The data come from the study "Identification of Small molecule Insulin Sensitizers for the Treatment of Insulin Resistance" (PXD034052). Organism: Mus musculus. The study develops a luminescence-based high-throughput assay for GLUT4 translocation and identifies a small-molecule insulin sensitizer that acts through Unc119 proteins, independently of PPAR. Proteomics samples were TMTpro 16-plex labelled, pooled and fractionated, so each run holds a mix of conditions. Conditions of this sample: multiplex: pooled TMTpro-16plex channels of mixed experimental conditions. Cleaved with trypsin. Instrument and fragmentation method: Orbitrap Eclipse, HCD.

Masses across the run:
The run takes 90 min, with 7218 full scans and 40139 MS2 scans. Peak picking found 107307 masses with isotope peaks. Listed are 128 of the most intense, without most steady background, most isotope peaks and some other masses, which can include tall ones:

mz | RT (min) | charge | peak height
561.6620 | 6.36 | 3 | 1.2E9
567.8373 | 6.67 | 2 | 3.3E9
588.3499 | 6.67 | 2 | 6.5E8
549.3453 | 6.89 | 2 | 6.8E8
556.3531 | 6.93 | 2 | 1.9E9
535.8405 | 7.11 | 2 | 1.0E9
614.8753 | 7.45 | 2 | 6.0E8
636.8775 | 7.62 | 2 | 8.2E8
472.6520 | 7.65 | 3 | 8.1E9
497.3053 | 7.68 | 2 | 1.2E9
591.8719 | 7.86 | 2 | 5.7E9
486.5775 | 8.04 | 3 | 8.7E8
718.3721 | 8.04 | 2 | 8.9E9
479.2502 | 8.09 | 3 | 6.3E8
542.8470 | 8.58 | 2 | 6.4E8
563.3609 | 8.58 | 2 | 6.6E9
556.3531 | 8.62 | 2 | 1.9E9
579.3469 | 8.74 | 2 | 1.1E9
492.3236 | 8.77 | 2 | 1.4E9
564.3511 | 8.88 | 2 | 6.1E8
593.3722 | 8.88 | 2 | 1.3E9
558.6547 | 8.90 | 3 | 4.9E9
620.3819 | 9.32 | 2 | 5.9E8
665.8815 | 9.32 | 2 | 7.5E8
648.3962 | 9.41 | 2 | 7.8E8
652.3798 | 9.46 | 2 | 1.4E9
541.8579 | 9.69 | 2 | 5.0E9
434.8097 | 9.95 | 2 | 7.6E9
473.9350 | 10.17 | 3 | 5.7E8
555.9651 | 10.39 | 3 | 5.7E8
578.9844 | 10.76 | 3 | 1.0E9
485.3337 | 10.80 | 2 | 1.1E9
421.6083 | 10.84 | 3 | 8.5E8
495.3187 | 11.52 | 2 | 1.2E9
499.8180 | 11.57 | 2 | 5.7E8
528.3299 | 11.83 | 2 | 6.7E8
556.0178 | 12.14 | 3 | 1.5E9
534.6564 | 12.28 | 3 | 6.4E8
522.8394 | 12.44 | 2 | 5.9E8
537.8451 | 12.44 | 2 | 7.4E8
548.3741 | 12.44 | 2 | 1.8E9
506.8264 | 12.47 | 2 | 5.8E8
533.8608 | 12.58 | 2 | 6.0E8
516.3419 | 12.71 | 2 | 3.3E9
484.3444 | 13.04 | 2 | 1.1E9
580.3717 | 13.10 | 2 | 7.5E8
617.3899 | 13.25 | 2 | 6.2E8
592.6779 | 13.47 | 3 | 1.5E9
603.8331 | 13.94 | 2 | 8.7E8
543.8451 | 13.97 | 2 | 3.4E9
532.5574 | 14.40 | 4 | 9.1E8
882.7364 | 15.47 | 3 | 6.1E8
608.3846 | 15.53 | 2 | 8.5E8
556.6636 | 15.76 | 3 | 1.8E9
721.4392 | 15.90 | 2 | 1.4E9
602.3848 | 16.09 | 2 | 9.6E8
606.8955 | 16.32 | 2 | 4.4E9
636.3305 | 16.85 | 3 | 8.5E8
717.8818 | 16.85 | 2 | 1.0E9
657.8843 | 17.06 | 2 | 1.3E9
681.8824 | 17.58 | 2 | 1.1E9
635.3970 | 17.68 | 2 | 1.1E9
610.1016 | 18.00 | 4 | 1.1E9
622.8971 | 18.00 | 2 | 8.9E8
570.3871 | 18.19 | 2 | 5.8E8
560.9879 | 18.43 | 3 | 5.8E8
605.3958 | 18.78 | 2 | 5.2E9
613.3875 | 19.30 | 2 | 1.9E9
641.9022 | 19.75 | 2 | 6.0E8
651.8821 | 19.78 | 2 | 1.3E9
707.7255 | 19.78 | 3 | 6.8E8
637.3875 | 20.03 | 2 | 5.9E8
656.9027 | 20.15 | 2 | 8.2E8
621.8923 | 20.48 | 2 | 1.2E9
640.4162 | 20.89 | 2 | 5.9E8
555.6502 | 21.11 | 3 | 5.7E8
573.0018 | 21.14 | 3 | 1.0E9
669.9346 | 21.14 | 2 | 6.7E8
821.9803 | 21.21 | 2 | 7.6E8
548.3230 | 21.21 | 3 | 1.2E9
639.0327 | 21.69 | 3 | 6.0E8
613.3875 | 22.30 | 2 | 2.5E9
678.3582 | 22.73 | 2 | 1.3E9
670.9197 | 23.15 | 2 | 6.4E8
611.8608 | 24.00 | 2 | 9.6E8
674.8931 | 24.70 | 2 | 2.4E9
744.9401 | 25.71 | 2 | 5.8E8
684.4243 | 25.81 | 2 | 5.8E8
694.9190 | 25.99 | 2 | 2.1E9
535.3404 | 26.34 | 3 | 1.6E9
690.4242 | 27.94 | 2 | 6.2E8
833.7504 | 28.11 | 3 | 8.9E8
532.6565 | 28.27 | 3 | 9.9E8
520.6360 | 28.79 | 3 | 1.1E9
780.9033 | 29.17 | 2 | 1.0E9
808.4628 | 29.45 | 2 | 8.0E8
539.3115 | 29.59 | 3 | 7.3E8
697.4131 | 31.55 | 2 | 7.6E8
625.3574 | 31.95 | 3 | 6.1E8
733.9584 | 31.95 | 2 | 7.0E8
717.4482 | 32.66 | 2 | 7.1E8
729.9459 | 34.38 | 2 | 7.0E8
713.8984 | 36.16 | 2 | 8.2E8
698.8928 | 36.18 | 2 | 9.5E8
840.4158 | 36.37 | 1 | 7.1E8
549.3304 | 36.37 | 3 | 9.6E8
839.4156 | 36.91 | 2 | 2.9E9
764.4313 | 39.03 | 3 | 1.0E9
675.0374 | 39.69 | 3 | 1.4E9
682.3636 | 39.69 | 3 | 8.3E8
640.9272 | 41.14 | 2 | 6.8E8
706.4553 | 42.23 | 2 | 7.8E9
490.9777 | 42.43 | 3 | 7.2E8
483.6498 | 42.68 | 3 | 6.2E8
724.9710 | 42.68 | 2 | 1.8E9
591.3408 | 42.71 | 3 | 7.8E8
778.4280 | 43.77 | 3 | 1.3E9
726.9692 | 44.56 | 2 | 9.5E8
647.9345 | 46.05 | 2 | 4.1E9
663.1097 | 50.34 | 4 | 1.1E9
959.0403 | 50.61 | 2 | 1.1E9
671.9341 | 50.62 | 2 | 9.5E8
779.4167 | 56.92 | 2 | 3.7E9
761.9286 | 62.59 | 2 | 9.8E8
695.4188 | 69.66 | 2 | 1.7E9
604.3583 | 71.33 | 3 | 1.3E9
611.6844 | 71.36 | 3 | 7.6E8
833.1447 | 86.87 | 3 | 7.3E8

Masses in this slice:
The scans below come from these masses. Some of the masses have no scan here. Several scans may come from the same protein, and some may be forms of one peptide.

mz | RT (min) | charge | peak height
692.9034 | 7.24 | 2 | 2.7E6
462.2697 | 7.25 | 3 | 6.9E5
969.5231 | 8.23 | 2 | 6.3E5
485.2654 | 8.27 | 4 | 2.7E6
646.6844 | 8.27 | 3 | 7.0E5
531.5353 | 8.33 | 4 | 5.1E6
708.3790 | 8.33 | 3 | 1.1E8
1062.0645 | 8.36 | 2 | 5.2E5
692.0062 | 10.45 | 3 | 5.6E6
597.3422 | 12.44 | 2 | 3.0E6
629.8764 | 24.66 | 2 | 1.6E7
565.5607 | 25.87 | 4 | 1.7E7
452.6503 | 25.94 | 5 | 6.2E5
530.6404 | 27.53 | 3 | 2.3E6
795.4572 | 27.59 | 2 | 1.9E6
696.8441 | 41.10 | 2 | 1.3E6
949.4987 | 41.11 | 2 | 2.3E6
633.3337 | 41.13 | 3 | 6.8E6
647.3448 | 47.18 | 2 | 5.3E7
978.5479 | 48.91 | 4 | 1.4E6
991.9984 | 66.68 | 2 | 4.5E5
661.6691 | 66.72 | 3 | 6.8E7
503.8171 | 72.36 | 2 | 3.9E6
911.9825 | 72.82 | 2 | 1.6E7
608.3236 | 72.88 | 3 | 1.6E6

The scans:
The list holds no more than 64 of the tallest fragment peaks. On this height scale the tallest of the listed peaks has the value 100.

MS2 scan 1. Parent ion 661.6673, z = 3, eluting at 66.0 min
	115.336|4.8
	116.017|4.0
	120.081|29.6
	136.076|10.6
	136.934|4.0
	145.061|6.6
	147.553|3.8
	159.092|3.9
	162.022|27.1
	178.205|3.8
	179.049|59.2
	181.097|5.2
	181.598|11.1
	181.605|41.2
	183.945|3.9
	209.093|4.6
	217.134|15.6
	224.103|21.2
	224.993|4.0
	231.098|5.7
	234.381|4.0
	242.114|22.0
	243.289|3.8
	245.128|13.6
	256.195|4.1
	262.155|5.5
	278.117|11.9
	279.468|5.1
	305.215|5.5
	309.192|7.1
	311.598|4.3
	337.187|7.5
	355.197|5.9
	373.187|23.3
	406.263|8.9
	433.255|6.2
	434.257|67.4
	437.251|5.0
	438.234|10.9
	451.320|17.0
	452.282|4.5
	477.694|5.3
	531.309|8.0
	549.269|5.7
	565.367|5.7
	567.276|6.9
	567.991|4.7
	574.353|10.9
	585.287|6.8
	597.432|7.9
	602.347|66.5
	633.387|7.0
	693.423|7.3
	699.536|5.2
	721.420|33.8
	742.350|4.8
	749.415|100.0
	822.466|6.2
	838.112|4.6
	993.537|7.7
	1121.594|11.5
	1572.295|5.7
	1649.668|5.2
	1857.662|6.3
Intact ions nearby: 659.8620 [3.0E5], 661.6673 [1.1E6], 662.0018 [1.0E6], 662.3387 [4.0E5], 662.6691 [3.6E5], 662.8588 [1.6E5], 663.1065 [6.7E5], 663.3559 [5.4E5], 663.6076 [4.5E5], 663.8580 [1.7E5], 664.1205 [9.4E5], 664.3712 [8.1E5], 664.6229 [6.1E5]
Sequence: [TMTpro]-EPAFPFQPGSITEVC[Carbamidomethyl]
How sure: 99%
Identified fragments:
120.081,imm F
145.061,int. GS
179.049,y1
217.134,int. FP-28
224.103,int. PGS-18
231.098,int. TE
242.114,int. PGS
245.128,int. FP
278.117,y2
305.215,intact tag
355.197,int. PGSI
373.187,int. PFQ
406.263,a1
434.257,b1
531.309,b2
574.353,a3
585.287,int. PGSITE
602.347,b3
721.420,a4
749.415,b4
993.537,b6
1121.594,b7

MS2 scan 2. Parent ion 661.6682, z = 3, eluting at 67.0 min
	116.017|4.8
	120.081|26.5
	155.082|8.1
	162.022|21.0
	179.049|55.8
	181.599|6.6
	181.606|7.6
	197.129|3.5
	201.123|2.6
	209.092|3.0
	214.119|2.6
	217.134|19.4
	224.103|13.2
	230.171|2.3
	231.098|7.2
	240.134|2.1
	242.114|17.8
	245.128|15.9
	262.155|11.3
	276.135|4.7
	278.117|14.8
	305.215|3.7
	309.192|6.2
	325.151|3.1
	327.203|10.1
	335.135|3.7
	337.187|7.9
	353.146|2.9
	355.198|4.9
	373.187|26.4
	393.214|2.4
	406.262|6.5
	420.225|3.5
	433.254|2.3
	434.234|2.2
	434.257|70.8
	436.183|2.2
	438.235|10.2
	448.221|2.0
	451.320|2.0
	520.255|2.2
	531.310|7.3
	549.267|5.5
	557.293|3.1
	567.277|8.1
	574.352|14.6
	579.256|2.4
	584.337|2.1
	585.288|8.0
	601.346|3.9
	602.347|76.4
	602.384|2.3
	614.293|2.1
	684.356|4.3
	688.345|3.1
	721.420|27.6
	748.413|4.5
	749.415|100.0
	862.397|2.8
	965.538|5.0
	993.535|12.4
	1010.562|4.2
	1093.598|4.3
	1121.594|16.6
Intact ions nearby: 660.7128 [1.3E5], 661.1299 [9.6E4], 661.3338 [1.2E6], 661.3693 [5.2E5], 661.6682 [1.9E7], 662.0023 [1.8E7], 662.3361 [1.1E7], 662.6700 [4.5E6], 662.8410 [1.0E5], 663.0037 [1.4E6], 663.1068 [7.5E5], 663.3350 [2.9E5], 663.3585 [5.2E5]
The same precursor as scan 1. The peaks in common include that scan's b1, b2, b3, b4, b6, b7, y1 and y2.
Sequence: [TMTpro]-EPAFPFQPGSITEVC[Carbamidomethyl]
How sure: 99%
Identified fragments:
120.081,imm F
155.082,int. PG
179.049,y1
201.123,int. SI
217.134,int. FP-28
224.103,int. PGS-18
231.098,int. TE
242.114,int. PGS
245.128,int. FP
276.135,int. FQ
278.117,y2
305.215,intact tag
355.198,int. PGSI
373.187,int. PFQ
406.262,a1
434.257,b1
520.255,int. FPFQ
531.310,b2
574.352,a3
584.337,b3-18
585.288,int. PGSITE
602.347,b3
614.293,int. PFQPGS
688.345,int. PAFPFQ
721.420,a4
749.415,b4
862.397,y8
965.538,a6
993.535,b6
1093.598,a7
1121.594,b7

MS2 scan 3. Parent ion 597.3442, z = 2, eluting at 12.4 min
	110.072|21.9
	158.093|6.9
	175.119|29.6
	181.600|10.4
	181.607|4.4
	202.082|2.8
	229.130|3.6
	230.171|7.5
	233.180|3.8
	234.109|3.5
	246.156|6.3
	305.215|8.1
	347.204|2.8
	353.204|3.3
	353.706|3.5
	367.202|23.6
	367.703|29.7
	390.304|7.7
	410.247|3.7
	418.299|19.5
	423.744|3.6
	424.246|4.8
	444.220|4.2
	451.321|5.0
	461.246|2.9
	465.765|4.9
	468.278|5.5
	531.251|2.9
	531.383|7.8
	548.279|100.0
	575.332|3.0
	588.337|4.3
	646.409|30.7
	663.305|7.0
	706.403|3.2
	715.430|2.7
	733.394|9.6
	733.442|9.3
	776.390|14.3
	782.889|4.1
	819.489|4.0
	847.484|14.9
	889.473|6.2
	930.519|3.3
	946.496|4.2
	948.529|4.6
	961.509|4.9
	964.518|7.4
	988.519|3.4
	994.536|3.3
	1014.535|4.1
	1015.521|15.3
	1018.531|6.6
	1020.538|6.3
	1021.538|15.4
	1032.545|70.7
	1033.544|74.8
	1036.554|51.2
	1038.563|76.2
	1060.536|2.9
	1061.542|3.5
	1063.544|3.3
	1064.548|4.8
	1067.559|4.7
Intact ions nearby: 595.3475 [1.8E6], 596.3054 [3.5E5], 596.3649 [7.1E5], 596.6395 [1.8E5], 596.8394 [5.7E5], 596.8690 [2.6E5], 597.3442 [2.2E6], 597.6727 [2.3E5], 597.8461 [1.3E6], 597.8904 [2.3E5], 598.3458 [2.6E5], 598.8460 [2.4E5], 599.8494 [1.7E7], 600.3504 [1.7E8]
Sequence: [TMTpro]-LLDSNTAR
How sure: 99%
Identified fragments:
158.093,y1-17
175.119,y1
229.130,y2-17
246.156,y2
305.215,intact tag
347.204,y3
390.304,a1
418.299,b1
444.220,y4-17
461.246,y4
531.251,y5-17
531.383,b2
548.279,y5
588.337,p-18^2
646.409,b3
663.305,y6
715.430,b4-18
733.442,b4
776.390,y7
819.489,a5
847.484,b5
930.519,b6-18
948.529,b6

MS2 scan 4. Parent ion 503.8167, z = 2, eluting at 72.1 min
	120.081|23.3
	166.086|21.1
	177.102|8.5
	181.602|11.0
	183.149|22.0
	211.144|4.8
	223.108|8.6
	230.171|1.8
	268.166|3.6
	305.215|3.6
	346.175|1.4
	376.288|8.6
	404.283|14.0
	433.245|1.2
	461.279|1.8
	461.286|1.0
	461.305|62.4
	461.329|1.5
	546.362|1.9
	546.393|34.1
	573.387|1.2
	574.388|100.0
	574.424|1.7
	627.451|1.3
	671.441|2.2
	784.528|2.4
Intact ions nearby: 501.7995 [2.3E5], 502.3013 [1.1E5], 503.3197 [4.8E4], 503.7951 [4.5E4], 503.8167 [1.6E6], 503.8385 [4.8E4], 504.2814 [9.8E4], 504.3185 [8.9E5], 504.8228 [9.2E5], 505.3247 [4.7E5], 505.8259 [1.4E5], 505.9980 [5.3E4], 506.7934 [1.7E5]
Sequence: [TMTpro]-VGLPIGF
How sure: 99%
Identified fragments:
120.081,imm F
166.086,y1
183.149,int. LP-28
211.144,int. LP
223.108,y2
268.166,int. GLP
305.215,intact tag
376.288,a1
404.283,b1
433.245,y4
461.305,b2
546.393,a3
574.388,b3
671.441,b4
784.528,b5

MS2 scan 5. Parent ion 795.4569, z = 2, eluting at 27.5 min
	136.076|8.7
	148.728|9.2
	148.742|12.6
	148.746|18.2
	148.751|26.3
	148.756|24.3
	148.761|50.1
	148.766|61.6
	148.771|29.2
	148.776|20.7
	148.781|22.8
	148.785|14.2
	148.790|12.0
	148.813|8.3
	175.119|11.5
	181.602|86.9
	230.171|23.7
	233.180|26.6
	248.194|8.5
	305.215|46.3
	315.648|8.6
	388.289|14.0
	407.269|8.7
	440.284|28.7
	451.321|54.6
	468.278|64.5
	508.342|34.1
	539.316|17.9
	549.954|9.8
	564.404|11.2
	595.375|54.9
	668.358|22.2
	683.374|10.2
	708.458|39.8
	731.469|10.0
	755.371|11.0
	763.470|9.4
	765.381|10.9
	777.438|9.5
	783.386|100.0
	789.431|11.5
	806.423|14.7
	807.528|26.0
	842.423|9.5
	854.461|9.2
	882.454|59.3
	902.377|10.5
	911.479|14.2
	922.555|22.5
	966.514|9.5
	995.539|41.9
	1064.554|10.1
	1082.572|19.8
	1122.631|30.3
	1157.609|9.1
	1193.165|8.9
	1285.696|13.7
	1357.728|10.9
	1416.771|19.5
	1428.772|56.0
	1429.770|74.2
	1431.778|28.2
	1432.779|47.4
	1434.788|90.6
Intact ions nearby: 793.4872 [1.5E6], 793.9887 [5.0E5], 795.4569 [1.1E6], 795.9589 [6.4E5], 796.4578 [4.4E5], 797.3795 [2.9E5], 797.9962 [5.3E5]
Sequence: [TMTpro]-YAEDVLSGK[TMTpro]
How sure: 99%
Identified fragments:
136.076,imm Y
305.215,intact tag
440.284,a1
451.321,y1
468.278,b1
508.342,y2
539.316,b2
595.375,y3
668.358,b3
708.458,y4
765.381,b4-18
783.386,b4
807.528,y5
854.461,a5
882.454,b5
922.555,y6
995.539,b6
1064.554,b7-18
1082.572,b7
1122.631,y8

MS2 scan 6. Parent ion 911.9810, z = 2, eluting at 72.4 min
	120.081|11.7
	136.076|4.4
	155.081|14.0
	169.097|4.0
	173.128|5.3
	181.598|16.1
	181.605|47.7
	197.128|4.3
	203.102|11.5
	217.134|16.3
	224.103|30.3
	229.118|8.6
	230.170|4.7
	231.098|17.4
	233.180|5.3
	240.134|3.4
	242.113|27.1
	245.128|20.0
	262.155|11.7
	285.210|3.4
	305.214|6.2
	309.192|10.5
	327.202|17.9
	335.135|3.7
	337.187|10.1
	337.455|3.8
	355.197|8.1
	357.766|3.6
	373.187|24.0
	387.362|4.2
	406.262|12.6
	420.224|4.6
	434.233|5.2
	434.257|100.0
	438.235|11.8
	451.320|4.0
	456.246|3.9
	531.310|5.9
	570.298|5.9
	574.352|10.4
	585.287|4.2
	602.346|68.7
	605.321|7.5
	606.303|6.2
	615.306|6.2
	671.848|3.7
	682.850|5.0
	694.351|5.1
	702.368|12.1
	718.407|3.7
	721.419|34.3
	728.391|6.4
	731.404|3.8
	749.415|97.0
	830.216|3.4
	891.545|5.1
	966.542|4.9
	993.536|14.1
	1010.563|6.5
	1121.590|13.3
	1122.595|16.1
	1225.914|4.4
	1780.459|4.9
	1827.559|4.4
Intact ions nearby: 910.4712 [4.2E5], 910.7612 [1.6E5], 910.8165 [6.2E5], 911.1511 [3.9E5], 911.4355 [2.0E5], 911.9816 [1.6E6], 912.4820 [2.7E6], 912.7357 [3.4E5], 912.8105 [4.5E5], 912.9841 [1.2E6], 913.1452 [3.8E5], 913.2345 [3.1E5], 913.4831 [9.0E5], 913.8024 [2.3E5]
Compared with scan 1, this peptide measures about 160.03 Da lighter. Shared peaks include that scan's b1, b2, b3, b4, b6 and b7.
Sequence: [TMTpro]-EPAFPFQPGSITEV
How sure: 99%
Identified fragments:
120.081,imm F
155.081,int. PG
169.097,int. PA
203.102,int. TE-28
217.134,int. FP-28
224.103,int. PGS-18
229.118,y2-18
231.098,int. TE
242.113,int. PGS
245.128,int. FP
305.214,intact tag
355.197,int. PGSI
373.187,int. PFQ
406.262,a1
434.257,b1
456.246,int. PGSIT
531.310,b2
574.352,a3
585.287,int. PGSITE
602.346,b3
702.368,y7
721.419,a4
731.404,b4-18
749.415,b4
993.536,b6
1121.590,b7
1122.595,b7 M+1

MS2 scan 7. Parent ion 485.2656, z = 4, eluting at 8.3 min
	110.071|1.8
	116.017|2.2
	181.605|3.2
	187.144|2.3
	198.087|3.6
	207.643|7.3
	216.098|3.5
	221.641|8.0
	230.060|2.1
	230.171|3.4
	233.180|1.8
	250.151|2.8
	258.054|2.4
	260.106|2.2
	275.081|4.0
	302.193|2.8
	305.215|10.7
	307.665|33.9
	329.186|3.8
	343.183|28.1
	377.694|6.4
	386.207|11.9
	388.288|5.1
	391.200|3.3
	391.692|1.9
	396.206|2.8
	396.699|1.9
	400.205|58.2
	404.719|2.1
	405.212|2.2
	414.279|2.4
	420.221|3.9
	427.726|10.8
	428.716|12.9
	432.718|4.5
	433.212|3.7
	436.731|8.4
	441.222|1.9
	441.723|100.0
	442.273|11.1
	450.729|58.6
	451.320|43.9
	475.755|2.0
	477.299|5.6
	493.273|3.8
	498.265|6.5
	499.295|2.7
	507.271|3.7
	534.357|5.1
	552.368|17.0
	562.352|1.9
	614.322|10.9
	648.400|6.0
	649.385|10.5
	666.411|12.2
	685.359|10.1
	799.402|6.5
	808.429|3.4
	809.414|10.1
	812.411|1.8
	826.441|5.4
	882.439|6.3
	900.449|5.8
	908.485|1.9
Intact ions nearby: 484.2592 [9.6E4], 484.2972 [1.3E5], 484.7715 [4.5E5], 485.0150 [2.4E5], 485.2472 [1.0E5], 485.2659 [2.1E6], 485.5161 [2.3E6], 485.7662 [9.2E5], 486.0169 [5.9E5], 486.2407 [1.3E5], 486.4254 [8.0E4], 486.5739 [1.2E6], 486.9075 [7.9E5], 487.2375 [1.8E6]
Sequence: [TMTpro]-HGDANTIVC[Carbamidomethyl]NTK[TMTpro]
How sure: 99%
Identified fragments:
110.071,imm H
198.087,int. NT-18
216.098,int. NT
221.641,b1^2
250.151,b2^2
260.106,int. VC[Carbamidomethyl]
275.081,int. C[Carbamidomethyl]N
305.215,intact tag
307.665,b3^2
343.183,b4^2
391.200,b5-18^2
391.692,b5-17^2
400.205,b5^2
404.719,y4-18^2
405.212,y4-17^2
414.279,a1
441.723,b6-18^2
442.273,b1
450.729,b6^2
451.320,y1
498.265,b7-18^2
499.295,b2
507.271,b7^2
534.357,y2-18
552.368,y2
614.322,b3
648.400,y3-18
649.385,y3-17
666.411,y3
685.359,b4
799.402,b5
808.429,y4-18
809.414,y4-17
826.441,y4
882.439,b6-18
900.449,b6
908.485,y5-17

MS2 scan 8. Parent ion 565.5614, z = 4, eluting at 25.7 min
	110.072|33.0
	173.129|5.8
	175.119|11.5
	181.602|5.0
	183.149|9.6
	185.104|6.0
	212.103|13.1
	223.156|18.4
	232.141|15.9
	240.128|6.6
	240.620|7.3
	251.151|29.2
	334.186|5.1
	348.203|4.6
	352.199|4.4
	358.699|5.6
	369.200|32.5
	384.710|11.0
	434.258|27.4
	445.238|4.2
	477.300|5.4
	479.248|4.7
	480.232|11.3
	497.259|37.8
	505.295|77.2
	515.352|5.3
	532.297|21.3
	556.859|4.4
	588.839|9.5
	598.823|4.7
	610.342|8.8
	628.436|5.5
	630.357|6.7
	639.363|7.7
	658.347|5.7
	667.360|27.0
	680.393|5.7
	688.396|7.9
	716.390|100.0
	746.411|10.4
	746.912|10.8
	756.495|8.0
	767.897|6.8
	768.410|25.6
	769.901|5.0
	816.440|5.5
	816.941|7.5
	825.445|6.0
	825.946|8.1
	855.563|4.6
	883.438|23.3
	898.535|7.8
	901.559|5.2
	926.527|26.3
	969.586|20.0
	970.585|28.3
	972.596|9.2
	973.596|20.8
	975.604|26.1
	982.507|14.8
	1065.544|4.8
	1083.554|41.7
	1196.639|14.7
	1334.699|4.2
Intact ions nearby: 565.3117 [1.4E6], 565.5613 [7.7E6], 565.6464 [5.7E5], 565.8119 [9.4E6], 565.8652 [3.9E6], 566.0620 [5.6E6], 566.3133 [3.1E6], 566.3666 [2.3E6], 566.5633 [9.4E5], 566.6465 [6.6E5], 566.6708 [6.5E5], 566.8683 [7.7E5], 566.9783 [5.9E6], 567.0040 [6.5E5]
Sequence: [TMTpro]-EAPNPIHLTVDTGLQHGR
How sure: 99%
Identified fragments:
110.072,imm H
175.119,y1
185.104,y3^2
212.103,int. PN
223.156,int. IH-28
232.141,y2
240.620,y4-17^2
251.151,int. IH
334.186,y6^2
348.203,int. PIH
352.199,int. HLT
369.200,y3
384.710,y7^2
434.258,b1
445.238,y12^3
477.300,a2
479.248,y4-18
480.232,y4-17
497.259,y4
505.295,b2
532.297,b7^2
588.839,b8^2
598.823,y11^2
610.342,y5
630.357,b9-18^2
639.363,b9^2
658.347,y12-18^2
667.360,y6
688.396,a4
716.390,b4
746.411,b11^2
746.912,b11^2 M+1
768.410,y7
816.440,b13-18^2
816.941,b13-18^2 M+1
825.445,b13^2
825.946,b13^2 M+1
883.438,y8
898.535,a6
926.527,b6
982.507,y9
1065.544,y10-18
1083.554,y10
1196.639,y11

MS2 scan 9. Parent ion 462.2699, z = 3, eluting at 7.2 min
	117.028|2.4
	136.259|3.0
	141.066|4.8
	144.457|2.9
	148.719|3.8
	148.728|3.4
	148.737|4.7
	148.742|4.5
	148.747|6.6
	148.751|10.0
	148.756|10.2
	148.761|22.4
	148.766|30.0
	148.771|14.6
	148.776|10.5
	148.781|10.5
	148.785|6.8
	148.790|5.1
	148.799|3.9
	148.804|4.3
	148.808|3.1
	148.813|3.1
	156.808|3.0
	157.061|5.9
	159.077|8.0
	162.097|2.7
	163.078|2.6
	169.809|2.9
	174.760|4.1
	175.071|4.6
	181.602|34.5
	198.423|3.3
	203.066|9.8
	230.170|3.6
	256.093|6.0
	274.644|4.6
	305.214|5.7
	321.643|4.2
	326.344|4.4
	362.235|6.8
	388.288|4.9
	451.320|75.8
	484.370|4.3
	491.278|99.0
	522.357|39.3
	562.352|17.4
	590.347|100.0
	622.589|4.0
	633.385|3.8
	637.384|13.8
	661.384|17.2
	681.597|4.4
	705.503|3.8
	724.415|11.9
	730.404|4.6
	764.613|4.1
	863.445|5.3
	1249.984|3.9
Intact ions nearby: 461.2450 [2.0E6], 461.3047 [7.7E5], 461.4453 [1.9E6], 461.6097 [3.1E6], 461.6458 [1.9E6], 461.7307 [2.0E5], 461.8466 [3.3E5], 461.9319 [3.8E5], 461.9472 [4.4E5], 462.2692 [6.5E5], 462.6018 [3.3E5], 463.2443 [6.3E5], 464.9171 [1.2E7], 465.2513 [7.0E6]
Sequence: [TMTpro]-GEVASDAK[TMTpro]
How sure: 99%
Identified fragments:
141.066,int. AS-18
159.077,int. AS
175.071,int. SD-28
203.066,int. SD
305.214,intact tag
362.235,b1
451.320,y1
491.278,b2
522.357,y2
562.352,a3
590.347,b3
633.385,a4
637.384,y3
661.384,b4
724.415,y4
730.404,b5-18
863.445,b6

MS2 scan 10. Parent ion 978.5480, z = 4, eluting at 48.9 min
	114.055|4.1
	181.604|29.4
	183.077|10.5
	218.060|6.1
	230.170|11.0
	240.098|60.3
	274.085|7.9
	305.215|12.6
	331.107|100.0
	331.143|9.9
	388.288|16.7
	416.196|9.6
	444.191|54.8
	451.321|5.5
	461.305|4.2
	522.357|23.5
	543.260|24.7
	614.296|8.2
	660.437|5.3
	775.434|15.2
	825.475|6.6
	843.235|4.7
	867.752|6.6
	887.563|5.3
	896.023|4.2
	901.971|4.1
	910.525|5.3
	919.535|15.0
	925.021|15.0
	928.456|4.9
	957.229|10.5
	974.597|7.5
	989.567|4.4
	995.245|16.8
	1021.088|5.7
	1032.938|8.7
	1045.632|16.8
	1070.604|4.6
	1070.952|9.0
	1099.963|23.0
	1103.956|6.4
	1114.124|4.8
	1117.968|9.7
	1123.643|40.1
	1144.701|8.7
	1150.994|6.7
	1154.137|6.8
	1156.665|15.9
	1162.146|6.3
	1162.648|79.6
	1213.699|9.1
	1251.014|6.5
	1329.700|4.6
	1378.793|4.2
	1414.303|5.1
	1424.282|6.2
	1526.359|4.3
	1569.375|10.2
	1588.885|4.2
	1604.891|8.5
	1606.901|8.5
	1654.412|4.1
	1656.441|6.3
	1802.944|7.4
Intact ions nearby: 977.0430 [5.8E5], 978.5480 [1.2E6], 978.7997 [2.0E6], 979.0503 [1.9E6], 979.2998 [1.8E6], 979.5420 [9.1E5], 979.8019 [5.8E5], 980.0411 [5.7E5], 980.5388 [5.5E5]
Sequence: [Acetyl]-AC[Carbamidomethyl]GLVASNLNLK[TMTpro]PGEC[Carbamidomethyl]LK[TMTpro]VRGEVASDAK[TMTpro]
How sure: 99%
Identified fragments:
114.055,b1
218.060,int. C[Carbamidomethyl]G
274.085,b2
305.215,intact tag
331.107,b3
331.143,int. C[Carbamidomethyl]GL
416.196,a4
444.191,b4
451.321,y1
522.357,y2
543.260,b5
614.296,b6
660.437,int. NLK[TMTpro]
775.434,y16^3
896.023,y25^4
919.535,y17^3
928.456,b9
957.229,y18^3
995.245,y19^3
1021.088,y13^2
1032.938,y20^3
1070.952,y21^3
1099.963,y22^3
1114.124,y15^2
1123.643,y23^3
1154.137,y16-17^2
1156.665,y24^3
1162.648,y16^2
1378.793,y17^2

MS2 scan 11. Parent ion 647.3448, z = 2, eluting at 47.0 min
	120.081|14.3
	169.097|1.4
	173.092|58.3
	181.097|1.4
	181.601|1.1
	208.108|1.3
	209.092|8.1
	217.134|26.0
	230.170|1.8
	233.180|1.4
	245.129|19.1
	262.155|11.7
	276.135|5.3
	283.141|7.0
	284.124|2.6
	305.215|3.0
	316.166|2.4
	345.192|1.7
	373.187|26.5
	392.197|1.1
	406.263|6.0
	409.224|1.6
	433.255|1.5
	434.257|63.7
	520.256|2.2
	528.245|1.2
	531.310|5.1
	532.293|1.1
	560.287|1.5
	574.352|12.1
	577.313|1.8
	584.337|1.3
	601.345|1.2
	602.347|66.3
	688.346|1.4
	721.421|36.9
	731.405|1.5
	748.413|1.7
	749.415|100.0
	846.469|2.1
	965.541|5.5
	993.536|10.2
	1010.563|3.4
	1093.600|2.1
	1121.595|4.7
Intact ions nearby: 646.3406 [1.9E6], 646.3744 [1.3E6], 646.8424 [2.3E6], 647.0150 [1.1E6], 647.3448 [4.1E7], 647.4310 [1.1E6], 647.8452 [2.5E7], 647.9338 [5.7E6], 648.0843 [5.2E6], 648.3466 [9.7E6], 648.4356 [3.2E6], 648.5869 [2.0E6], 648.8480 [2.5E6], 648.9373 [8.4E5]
Relative to scan 6, this peptide measures about 529.27 Da lighter. Recurring here: scan 6's b1, b2, b3, b4, b6 and b7. Moved by the same mass: scan 6's y7 to 173.092 (y2 here).
Sequence: [TMTpro]-EPAFPFQPG
How sure: 99%
Identified fragments:
120.081,imm F
169.097,int. PA
173.092,y2
217.134,int. FP-28
245.129,int. FP
276.135,int. FQ
283.141,y3-18
284.124,y3-17
305.215,intact tag
316.166,int. PAF
373.187,int. PFQ
392.197,int. FPF
406.263,a1
434.257,b1
520.256,int. FPFQ
528.245,y5-17
531.310,b2
560.287,int. PAFPF
574.352,a3
584.337,b3-18
602.347,b3
688.346,int. PAFPFQ
721.421,a4
731.405,b4-18
749.415,b4
846.469,b5
965.541,a6
993.536,b6
1093.600,a7
1121.595,b7

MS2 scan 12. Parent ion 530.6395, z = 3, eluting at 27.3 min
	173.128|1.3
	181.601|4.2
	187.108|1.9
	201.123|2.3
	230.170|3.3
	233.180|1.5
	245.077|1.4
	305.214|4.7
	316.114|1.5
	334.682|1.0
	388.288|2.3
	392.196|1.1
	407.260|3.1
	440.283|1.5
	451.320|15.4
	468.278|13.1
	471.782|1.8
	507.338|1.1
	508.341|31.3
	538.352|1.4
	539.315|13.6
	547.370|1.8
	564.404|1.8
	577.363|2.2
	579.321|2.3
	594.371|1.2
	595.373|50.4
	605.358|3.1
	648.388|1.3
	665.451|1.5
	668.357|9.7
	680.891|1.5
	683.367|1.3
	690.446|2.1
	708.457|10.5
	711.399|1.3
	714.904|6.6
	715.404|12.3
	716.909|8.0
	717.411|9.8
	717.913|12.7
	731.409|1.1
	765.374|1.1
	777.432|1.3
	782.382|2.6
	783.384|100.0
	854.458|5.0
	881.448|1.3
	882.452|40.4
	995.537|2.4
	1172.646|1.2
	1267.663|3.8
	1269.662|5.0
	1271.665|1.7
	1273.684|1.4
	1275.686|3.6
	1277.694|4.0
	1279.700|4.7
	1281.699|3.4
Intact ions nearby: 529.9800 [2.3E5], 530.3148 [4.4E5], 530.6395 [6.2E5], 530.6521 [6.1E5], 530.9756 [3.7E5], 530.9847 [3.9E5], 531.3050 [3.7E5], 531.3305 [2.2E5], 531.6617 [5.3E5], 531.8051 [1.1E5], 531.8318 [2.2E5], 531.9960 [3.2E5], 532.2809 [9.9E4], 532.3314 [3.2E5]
The same neutral mass as scan 5, in a different charge state and at about the same time. The peaks in common include that scan's b3, b4, b5, b6, y1, y2, y3 and y4.
Sequence: [TMTpro]-YAEDVLSGK[TMTpro]
How sure: 99%
Identified fragments:
173.128,int. LS-28
201.123,int. LS
245.077,int. ED
305.214,intact tag
316.114,int. AED
440.283,a1
451.320,y1
468.278,b1
508.341,y2
539.315,b2
577.363,y3-18
595.373,y3
668.357,b3
690.446,y4-18
708.457,y4
765.374,b4-18
783.384,b4
854.458,a5
882.452,b5
995.537,b6

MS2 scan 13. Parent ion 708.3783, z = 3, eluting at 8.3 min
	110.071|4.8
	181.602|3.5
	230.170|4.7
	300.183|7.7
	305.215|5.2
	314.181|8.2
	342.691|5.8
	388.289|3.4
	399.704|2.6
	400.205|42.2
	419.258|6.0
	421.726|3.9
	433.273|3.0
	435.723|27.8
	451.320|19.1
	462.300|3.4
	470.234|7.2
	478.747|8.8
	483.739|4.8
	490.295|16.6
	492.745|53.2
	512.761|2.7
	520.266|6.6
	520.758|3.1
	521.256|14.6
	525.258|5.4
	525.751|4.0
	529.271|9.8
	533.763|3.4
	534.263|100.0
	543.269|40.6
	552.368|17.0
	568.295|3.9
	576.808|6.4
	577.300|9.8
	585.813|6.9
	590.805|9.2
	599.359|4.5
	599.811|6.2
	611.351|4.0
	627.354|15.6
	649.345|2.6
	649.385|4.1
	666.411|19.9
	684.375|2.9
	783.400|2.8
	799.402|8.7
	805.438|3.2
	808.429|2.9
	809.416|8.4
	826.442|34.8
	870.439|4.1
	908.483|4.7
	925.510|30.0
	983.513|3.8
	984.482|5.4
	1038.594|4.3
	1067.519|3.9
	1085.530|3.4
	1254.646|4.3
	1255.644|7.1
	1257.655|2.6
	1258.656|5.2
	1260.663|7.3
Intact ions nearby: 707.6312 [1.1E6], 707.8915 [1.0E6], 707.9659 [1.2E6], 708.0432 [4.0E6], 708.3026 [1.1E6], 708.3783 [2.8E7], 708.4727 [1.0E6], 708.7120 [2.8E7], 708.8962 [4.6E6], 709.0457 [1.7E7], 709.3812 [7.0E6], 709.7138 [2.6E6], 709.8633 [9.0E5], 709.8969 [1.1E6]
Relative to scan 7, this peptide measures about 185.08 Da heavier. The peaks in common include scan 7's y1, y2, y3 and y4. Shifted by that mass, divided by the ion's charge: scan 7's b1 to 627.354 (b3 here), b1^2 to 314.181 (b3^2 here), b2 to 684.375 (b4 here), b2^2 to 342.691 (b4^2 here), b3 to 799.402 (b5 here).
Sequence: [TMTpro]-NAHGDANTIVC[Carbamidomethyl]NTK[TMTpro]
How sure: 99%
Identified fragments:
110.071,imm H
305.215,intact tag
314.181,b3^2
342.691,b4^2
400.205,b5^2
419.258,b1
435.723,b6^2
451.320,y1
462.300,a2
483.739,b7-18^2
490.295,b2
492.745,b7^2
534.263,b8-18^2
543.269,b8^2
552.368,y2
590.805,b9-18^2
599.359,a3
599.811,b9^2
627.354,b3
649.345,b10^2
649.385,y3-17
666.411,y3
684.375,b4
799.402,b5
808.429,y4-18
809.416,y4-17
826.442,y4
870.439,b6
908.483,y5-17
925.510,y5
984.482,b7
1038.594,y6
1067.519,b8-18
1085.530,b8

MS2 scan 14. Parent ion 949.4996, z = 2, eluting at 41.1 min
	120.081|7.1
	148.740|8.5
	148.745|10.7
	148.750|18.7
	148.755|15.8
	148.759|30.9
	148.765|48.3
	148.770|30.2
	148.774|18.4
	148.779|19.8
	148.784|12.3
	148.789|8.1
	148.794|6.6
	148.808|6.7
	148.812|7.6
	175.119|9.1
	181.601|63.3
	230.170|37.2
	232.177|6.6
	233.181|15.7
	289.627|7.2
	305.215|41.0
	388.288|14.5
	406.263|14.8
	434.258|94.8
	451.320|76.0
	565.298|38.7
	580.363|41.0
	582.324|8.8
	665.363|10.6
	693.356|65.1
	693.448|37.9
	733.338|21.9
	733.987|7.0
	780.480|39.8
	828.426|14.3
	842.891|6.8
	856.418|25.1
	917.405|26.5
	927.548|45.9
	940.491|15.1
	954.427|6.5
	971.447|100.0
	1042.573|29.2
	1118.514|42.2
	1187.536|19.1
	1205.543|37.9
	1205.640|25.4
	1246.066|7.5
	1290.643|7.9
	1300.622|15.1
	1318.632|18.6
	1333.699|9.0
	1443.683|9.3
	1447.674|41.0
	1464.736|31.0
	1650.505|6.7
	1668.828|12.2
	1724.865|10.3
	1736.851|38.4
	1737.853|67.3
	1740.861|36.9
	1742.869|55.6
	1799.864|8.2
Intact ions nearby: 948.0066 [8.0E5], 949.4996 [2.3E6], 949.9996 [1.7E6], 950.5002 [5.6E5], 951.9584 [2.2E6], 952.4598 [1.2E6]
Sequence: [TMTpro]-EMQYDFSLEK[TMTpro]
How sure: 99%
Identified fragments:
120.081,imm F
305.215,intact tag
406.263,a1
434.258,b1
451.320,y1
565.298,b2
580.363,y2
665.363,a3
693.356,b3
693.448,y3
780.480,y4
828.426,a4
856.418,b4
927.548,y5
940.491,p-18^2
954.427,b5-17
971.447,b5
1042.573,y6
1118.514,b6
1187.536,b7-18
1205.543,b7
1205.640,y7
1290.643,a8
1300.622,b8-18
1318.632,b8
1333.699,y8
1447.674,b9
1464.736,y9

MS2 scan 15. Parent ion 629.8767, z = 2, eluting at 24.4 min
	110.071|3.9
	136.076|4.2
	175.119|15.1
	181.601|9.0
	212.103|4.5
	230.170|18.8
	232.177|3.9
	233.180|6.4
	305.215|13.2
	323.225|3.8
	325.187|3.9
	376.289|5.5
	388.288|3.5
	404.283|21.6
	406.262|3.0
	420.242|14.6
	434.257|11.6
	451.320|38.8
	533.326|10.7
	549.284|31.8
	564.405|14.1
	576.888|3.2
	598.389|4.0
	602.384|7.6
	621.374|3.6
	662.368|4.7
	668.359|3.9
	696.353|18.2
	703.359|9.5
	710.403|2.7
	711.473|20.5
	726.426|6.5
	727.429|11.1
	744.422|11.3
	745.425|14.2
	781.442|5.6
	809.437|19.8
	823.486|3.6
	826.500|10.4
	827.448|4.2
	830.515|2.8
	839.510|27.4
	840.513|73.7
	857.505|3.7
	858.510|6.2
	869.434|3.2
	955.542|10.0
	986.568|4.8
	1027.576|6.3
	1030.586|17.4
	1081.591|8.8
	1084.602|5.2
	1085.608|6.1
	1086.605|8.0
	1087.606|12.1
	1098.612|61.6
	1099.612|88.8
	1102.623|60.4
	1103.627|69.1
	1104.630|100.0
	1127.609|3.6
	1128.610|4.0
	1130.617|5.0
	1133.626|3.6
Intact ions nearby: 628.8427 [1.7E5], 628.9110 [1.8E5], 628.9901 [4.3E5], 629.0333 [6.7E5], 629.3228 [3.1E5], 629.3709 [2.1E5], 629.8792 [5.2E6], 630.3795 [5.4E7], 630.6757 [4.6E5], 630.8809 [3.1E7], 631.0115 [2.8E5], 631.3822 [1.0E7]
Sequence: [TMTpro]-DLPNIQVR
How sure: 90%
Identified fragments:
175.119,y1
305.215,intact tag
420.242,b1
533.326,b2
602.384,a3
726.426,y6
744.422,b4
839.510,y7
857.505,b5

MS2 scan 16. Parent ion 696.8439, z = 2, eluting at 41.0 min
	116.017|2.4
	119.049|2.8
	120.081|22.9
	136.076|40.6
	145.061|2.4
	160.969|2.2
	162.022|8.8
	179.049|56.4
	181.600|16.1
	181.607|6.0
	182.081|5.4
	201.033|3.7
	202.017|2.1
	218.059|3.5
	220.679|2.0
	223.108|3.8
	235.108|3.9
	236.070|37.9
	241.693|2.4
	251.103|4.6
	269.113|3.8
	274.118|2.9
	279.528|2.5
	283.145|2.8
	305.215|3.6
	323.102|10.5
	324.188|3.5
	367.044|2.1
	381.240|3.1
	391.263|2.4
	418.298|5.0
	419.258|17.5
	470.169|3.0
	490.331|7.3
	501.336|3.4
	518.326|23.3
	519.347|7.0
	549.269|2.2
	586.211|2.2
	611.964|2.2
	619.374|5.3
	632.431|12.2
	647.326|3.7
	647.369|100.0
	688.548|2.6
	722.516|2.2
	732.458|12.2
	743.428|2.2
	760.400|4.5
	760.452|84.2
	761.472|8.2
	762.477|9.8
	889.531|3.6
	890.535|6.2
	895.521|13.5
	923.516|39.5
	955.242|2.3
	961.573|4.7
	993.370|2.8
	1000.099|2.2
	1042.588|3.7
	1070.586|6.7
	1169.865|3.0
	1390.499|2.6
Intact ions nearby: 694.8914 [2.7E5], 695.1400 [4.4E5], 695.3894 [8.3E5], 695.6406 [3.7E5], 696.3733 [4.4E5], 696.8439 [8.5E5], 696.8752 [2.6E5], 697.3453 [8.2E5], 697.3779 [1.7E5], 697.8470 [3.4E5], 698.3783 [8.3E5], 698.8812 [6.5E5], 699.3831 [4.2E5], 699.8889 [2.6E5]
Sequence: [TMTpro]-NVELYFSGC[Carbamidomethyl]
How sure: 99%
Identified fragments:
120.081,imm F
136.076,imm Y
145.061,int. SG
179.049,y1
218.059,y2-18
235.108,int. FS
236.070,y2
305.215,intact tag
323.102,y3
391.263,a1
419.258,b1
470.169,y4
490.331,a2
518.326,b2
619.374,a3
647.369,b3
732.458,a4
743.428,b4-17
760.452,b4
895.521,a5
923.516,b5
1042.588,a6
1070.586,b6

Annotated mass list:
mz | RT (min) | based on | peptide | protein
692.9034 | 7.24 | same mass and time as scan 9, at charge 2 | [TMTpro]-GEVASDAK[TMTpro] | Lgals1
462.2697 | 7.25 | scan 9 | [TMTpro]-GEVASDAK[TMTpro] | Lgals1
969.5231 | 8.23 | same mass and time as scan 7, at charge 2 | [TMTpro]-HGDANTIVC[Carbamidomethyl]NTK[TMTpro] | Lgals1
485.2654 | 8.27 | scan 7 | [TMTpro]-HGDANTIVC[Carbamidomethyl]NTK[TMTpro] | Lgals1
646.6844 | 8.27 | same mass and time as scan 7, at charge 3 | [TMTpro]-HGDANTIVC[Carbamidomethyl]NTK[TMTpro] | Lgals1
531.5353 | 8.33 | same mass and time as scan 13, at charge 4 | [TMTpro]-NAHGDANTIVC[Carbamidomethyl]NTK[TMTpro] | Lgals1
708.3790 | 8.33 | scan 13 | [TMTpro]-NAHGDANTIVC[Carbamidomethyl]NTK[TMTpro] | Lgals1
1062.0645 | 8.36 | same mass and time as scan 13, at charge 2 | [TMTpro]-NAHGDANTIVC[Carbamidomethyl]NTK[TMTpro] | Lgals1
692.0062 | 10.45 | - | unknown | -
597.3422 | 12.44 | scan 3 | [TMTpro]-LLDSNTAR | Ubap1
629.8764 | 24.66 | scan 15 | [TMTpro]-DLPNIQVR | Dnmt1
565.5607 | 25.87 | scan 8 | [TMTpro]-EAPNPIHLTVDTGLQHGR | Eif3f
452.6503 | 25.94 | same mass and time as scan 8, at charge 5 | [TMTpro]-EAPNPIHLTVDTGLQHGR | Eif3f
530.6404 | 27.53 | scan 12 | [TMTpro]-YAEDVLSGK[TMTpro] | Eif3f
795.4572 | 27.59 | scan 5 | [TMTpro]-YAEDVLSGK[TMTpro] | Eif3f
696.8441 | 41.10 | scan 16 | [TMTpro]-NVELYFSGC[Carbamidomethyl] | Dnmt1
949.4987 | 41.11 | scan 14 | [TMTpro]-EMQYDFSLEK[TMTpro] | Ubap1
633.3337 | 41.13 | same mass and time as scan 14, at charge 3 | [TMTpro]-EMQYDFSLEK[TMTpro] | Ubap1
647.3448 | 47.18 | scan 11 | [TMTpro]-EPAFPFQPG | Lgals1
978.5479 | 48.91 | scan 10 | [Acetyl]-AC[Carbamidomethyl]GLVASNLNLK[TMTpro]PGEC[Carbamidomethyl]LK[TMTpro]VRGEVASDAK[TMTpro] | Lgals1
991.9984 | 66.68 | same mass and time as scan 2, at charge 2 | [TMTpro]-EPAFPFQPGSITEVC[Carbamidomethyl] | Lgals1
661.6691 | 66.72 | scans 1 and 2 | [TMTpro]-EPAFPFQPGSITEVC[Carbamidomethyl] | Lgals1
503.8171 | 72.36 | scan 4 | [TMTpro]-VGLPIGF | Ubap1
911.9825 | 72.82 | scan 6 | [TMTpro]-EPAFPFQPGSITEV | Lgals1
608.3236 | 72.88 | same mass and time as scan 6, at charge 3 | [TMTpro]-EPAFPFQPGSITEV | Lgals1

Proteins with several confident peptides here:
- Scans 1, 2, 6, 7, 9, 10, 11 and 13: 7 peptides of Galectin-1 (Lgals1, P16045). These scans cover residues 2-29, 51-64 and 75-89 of its 135 residues.
- Scans 3, 4 and 14: 3 peptides of Ubiquitin-associated protein 1 (Ubap1, Q8BH48). These scans cover residues 34-40, 51-60 and 195-202 of its 502 residues.
- Scans 5, 8 and 12: 2 peptides of Eukaryotic translation initiation factor 3 subunit F (Eif3f, Q9DCH4). These scans cover residues 197-214 and 293-301 of its 361 residues.
- Scans 15 and 16: 2 peptides of DNA (cytosine-5)-methyltransferase 1 (Dnmt1, P13864). These scans cover residues 436-444 and 1441-1448 of its 1620 residues.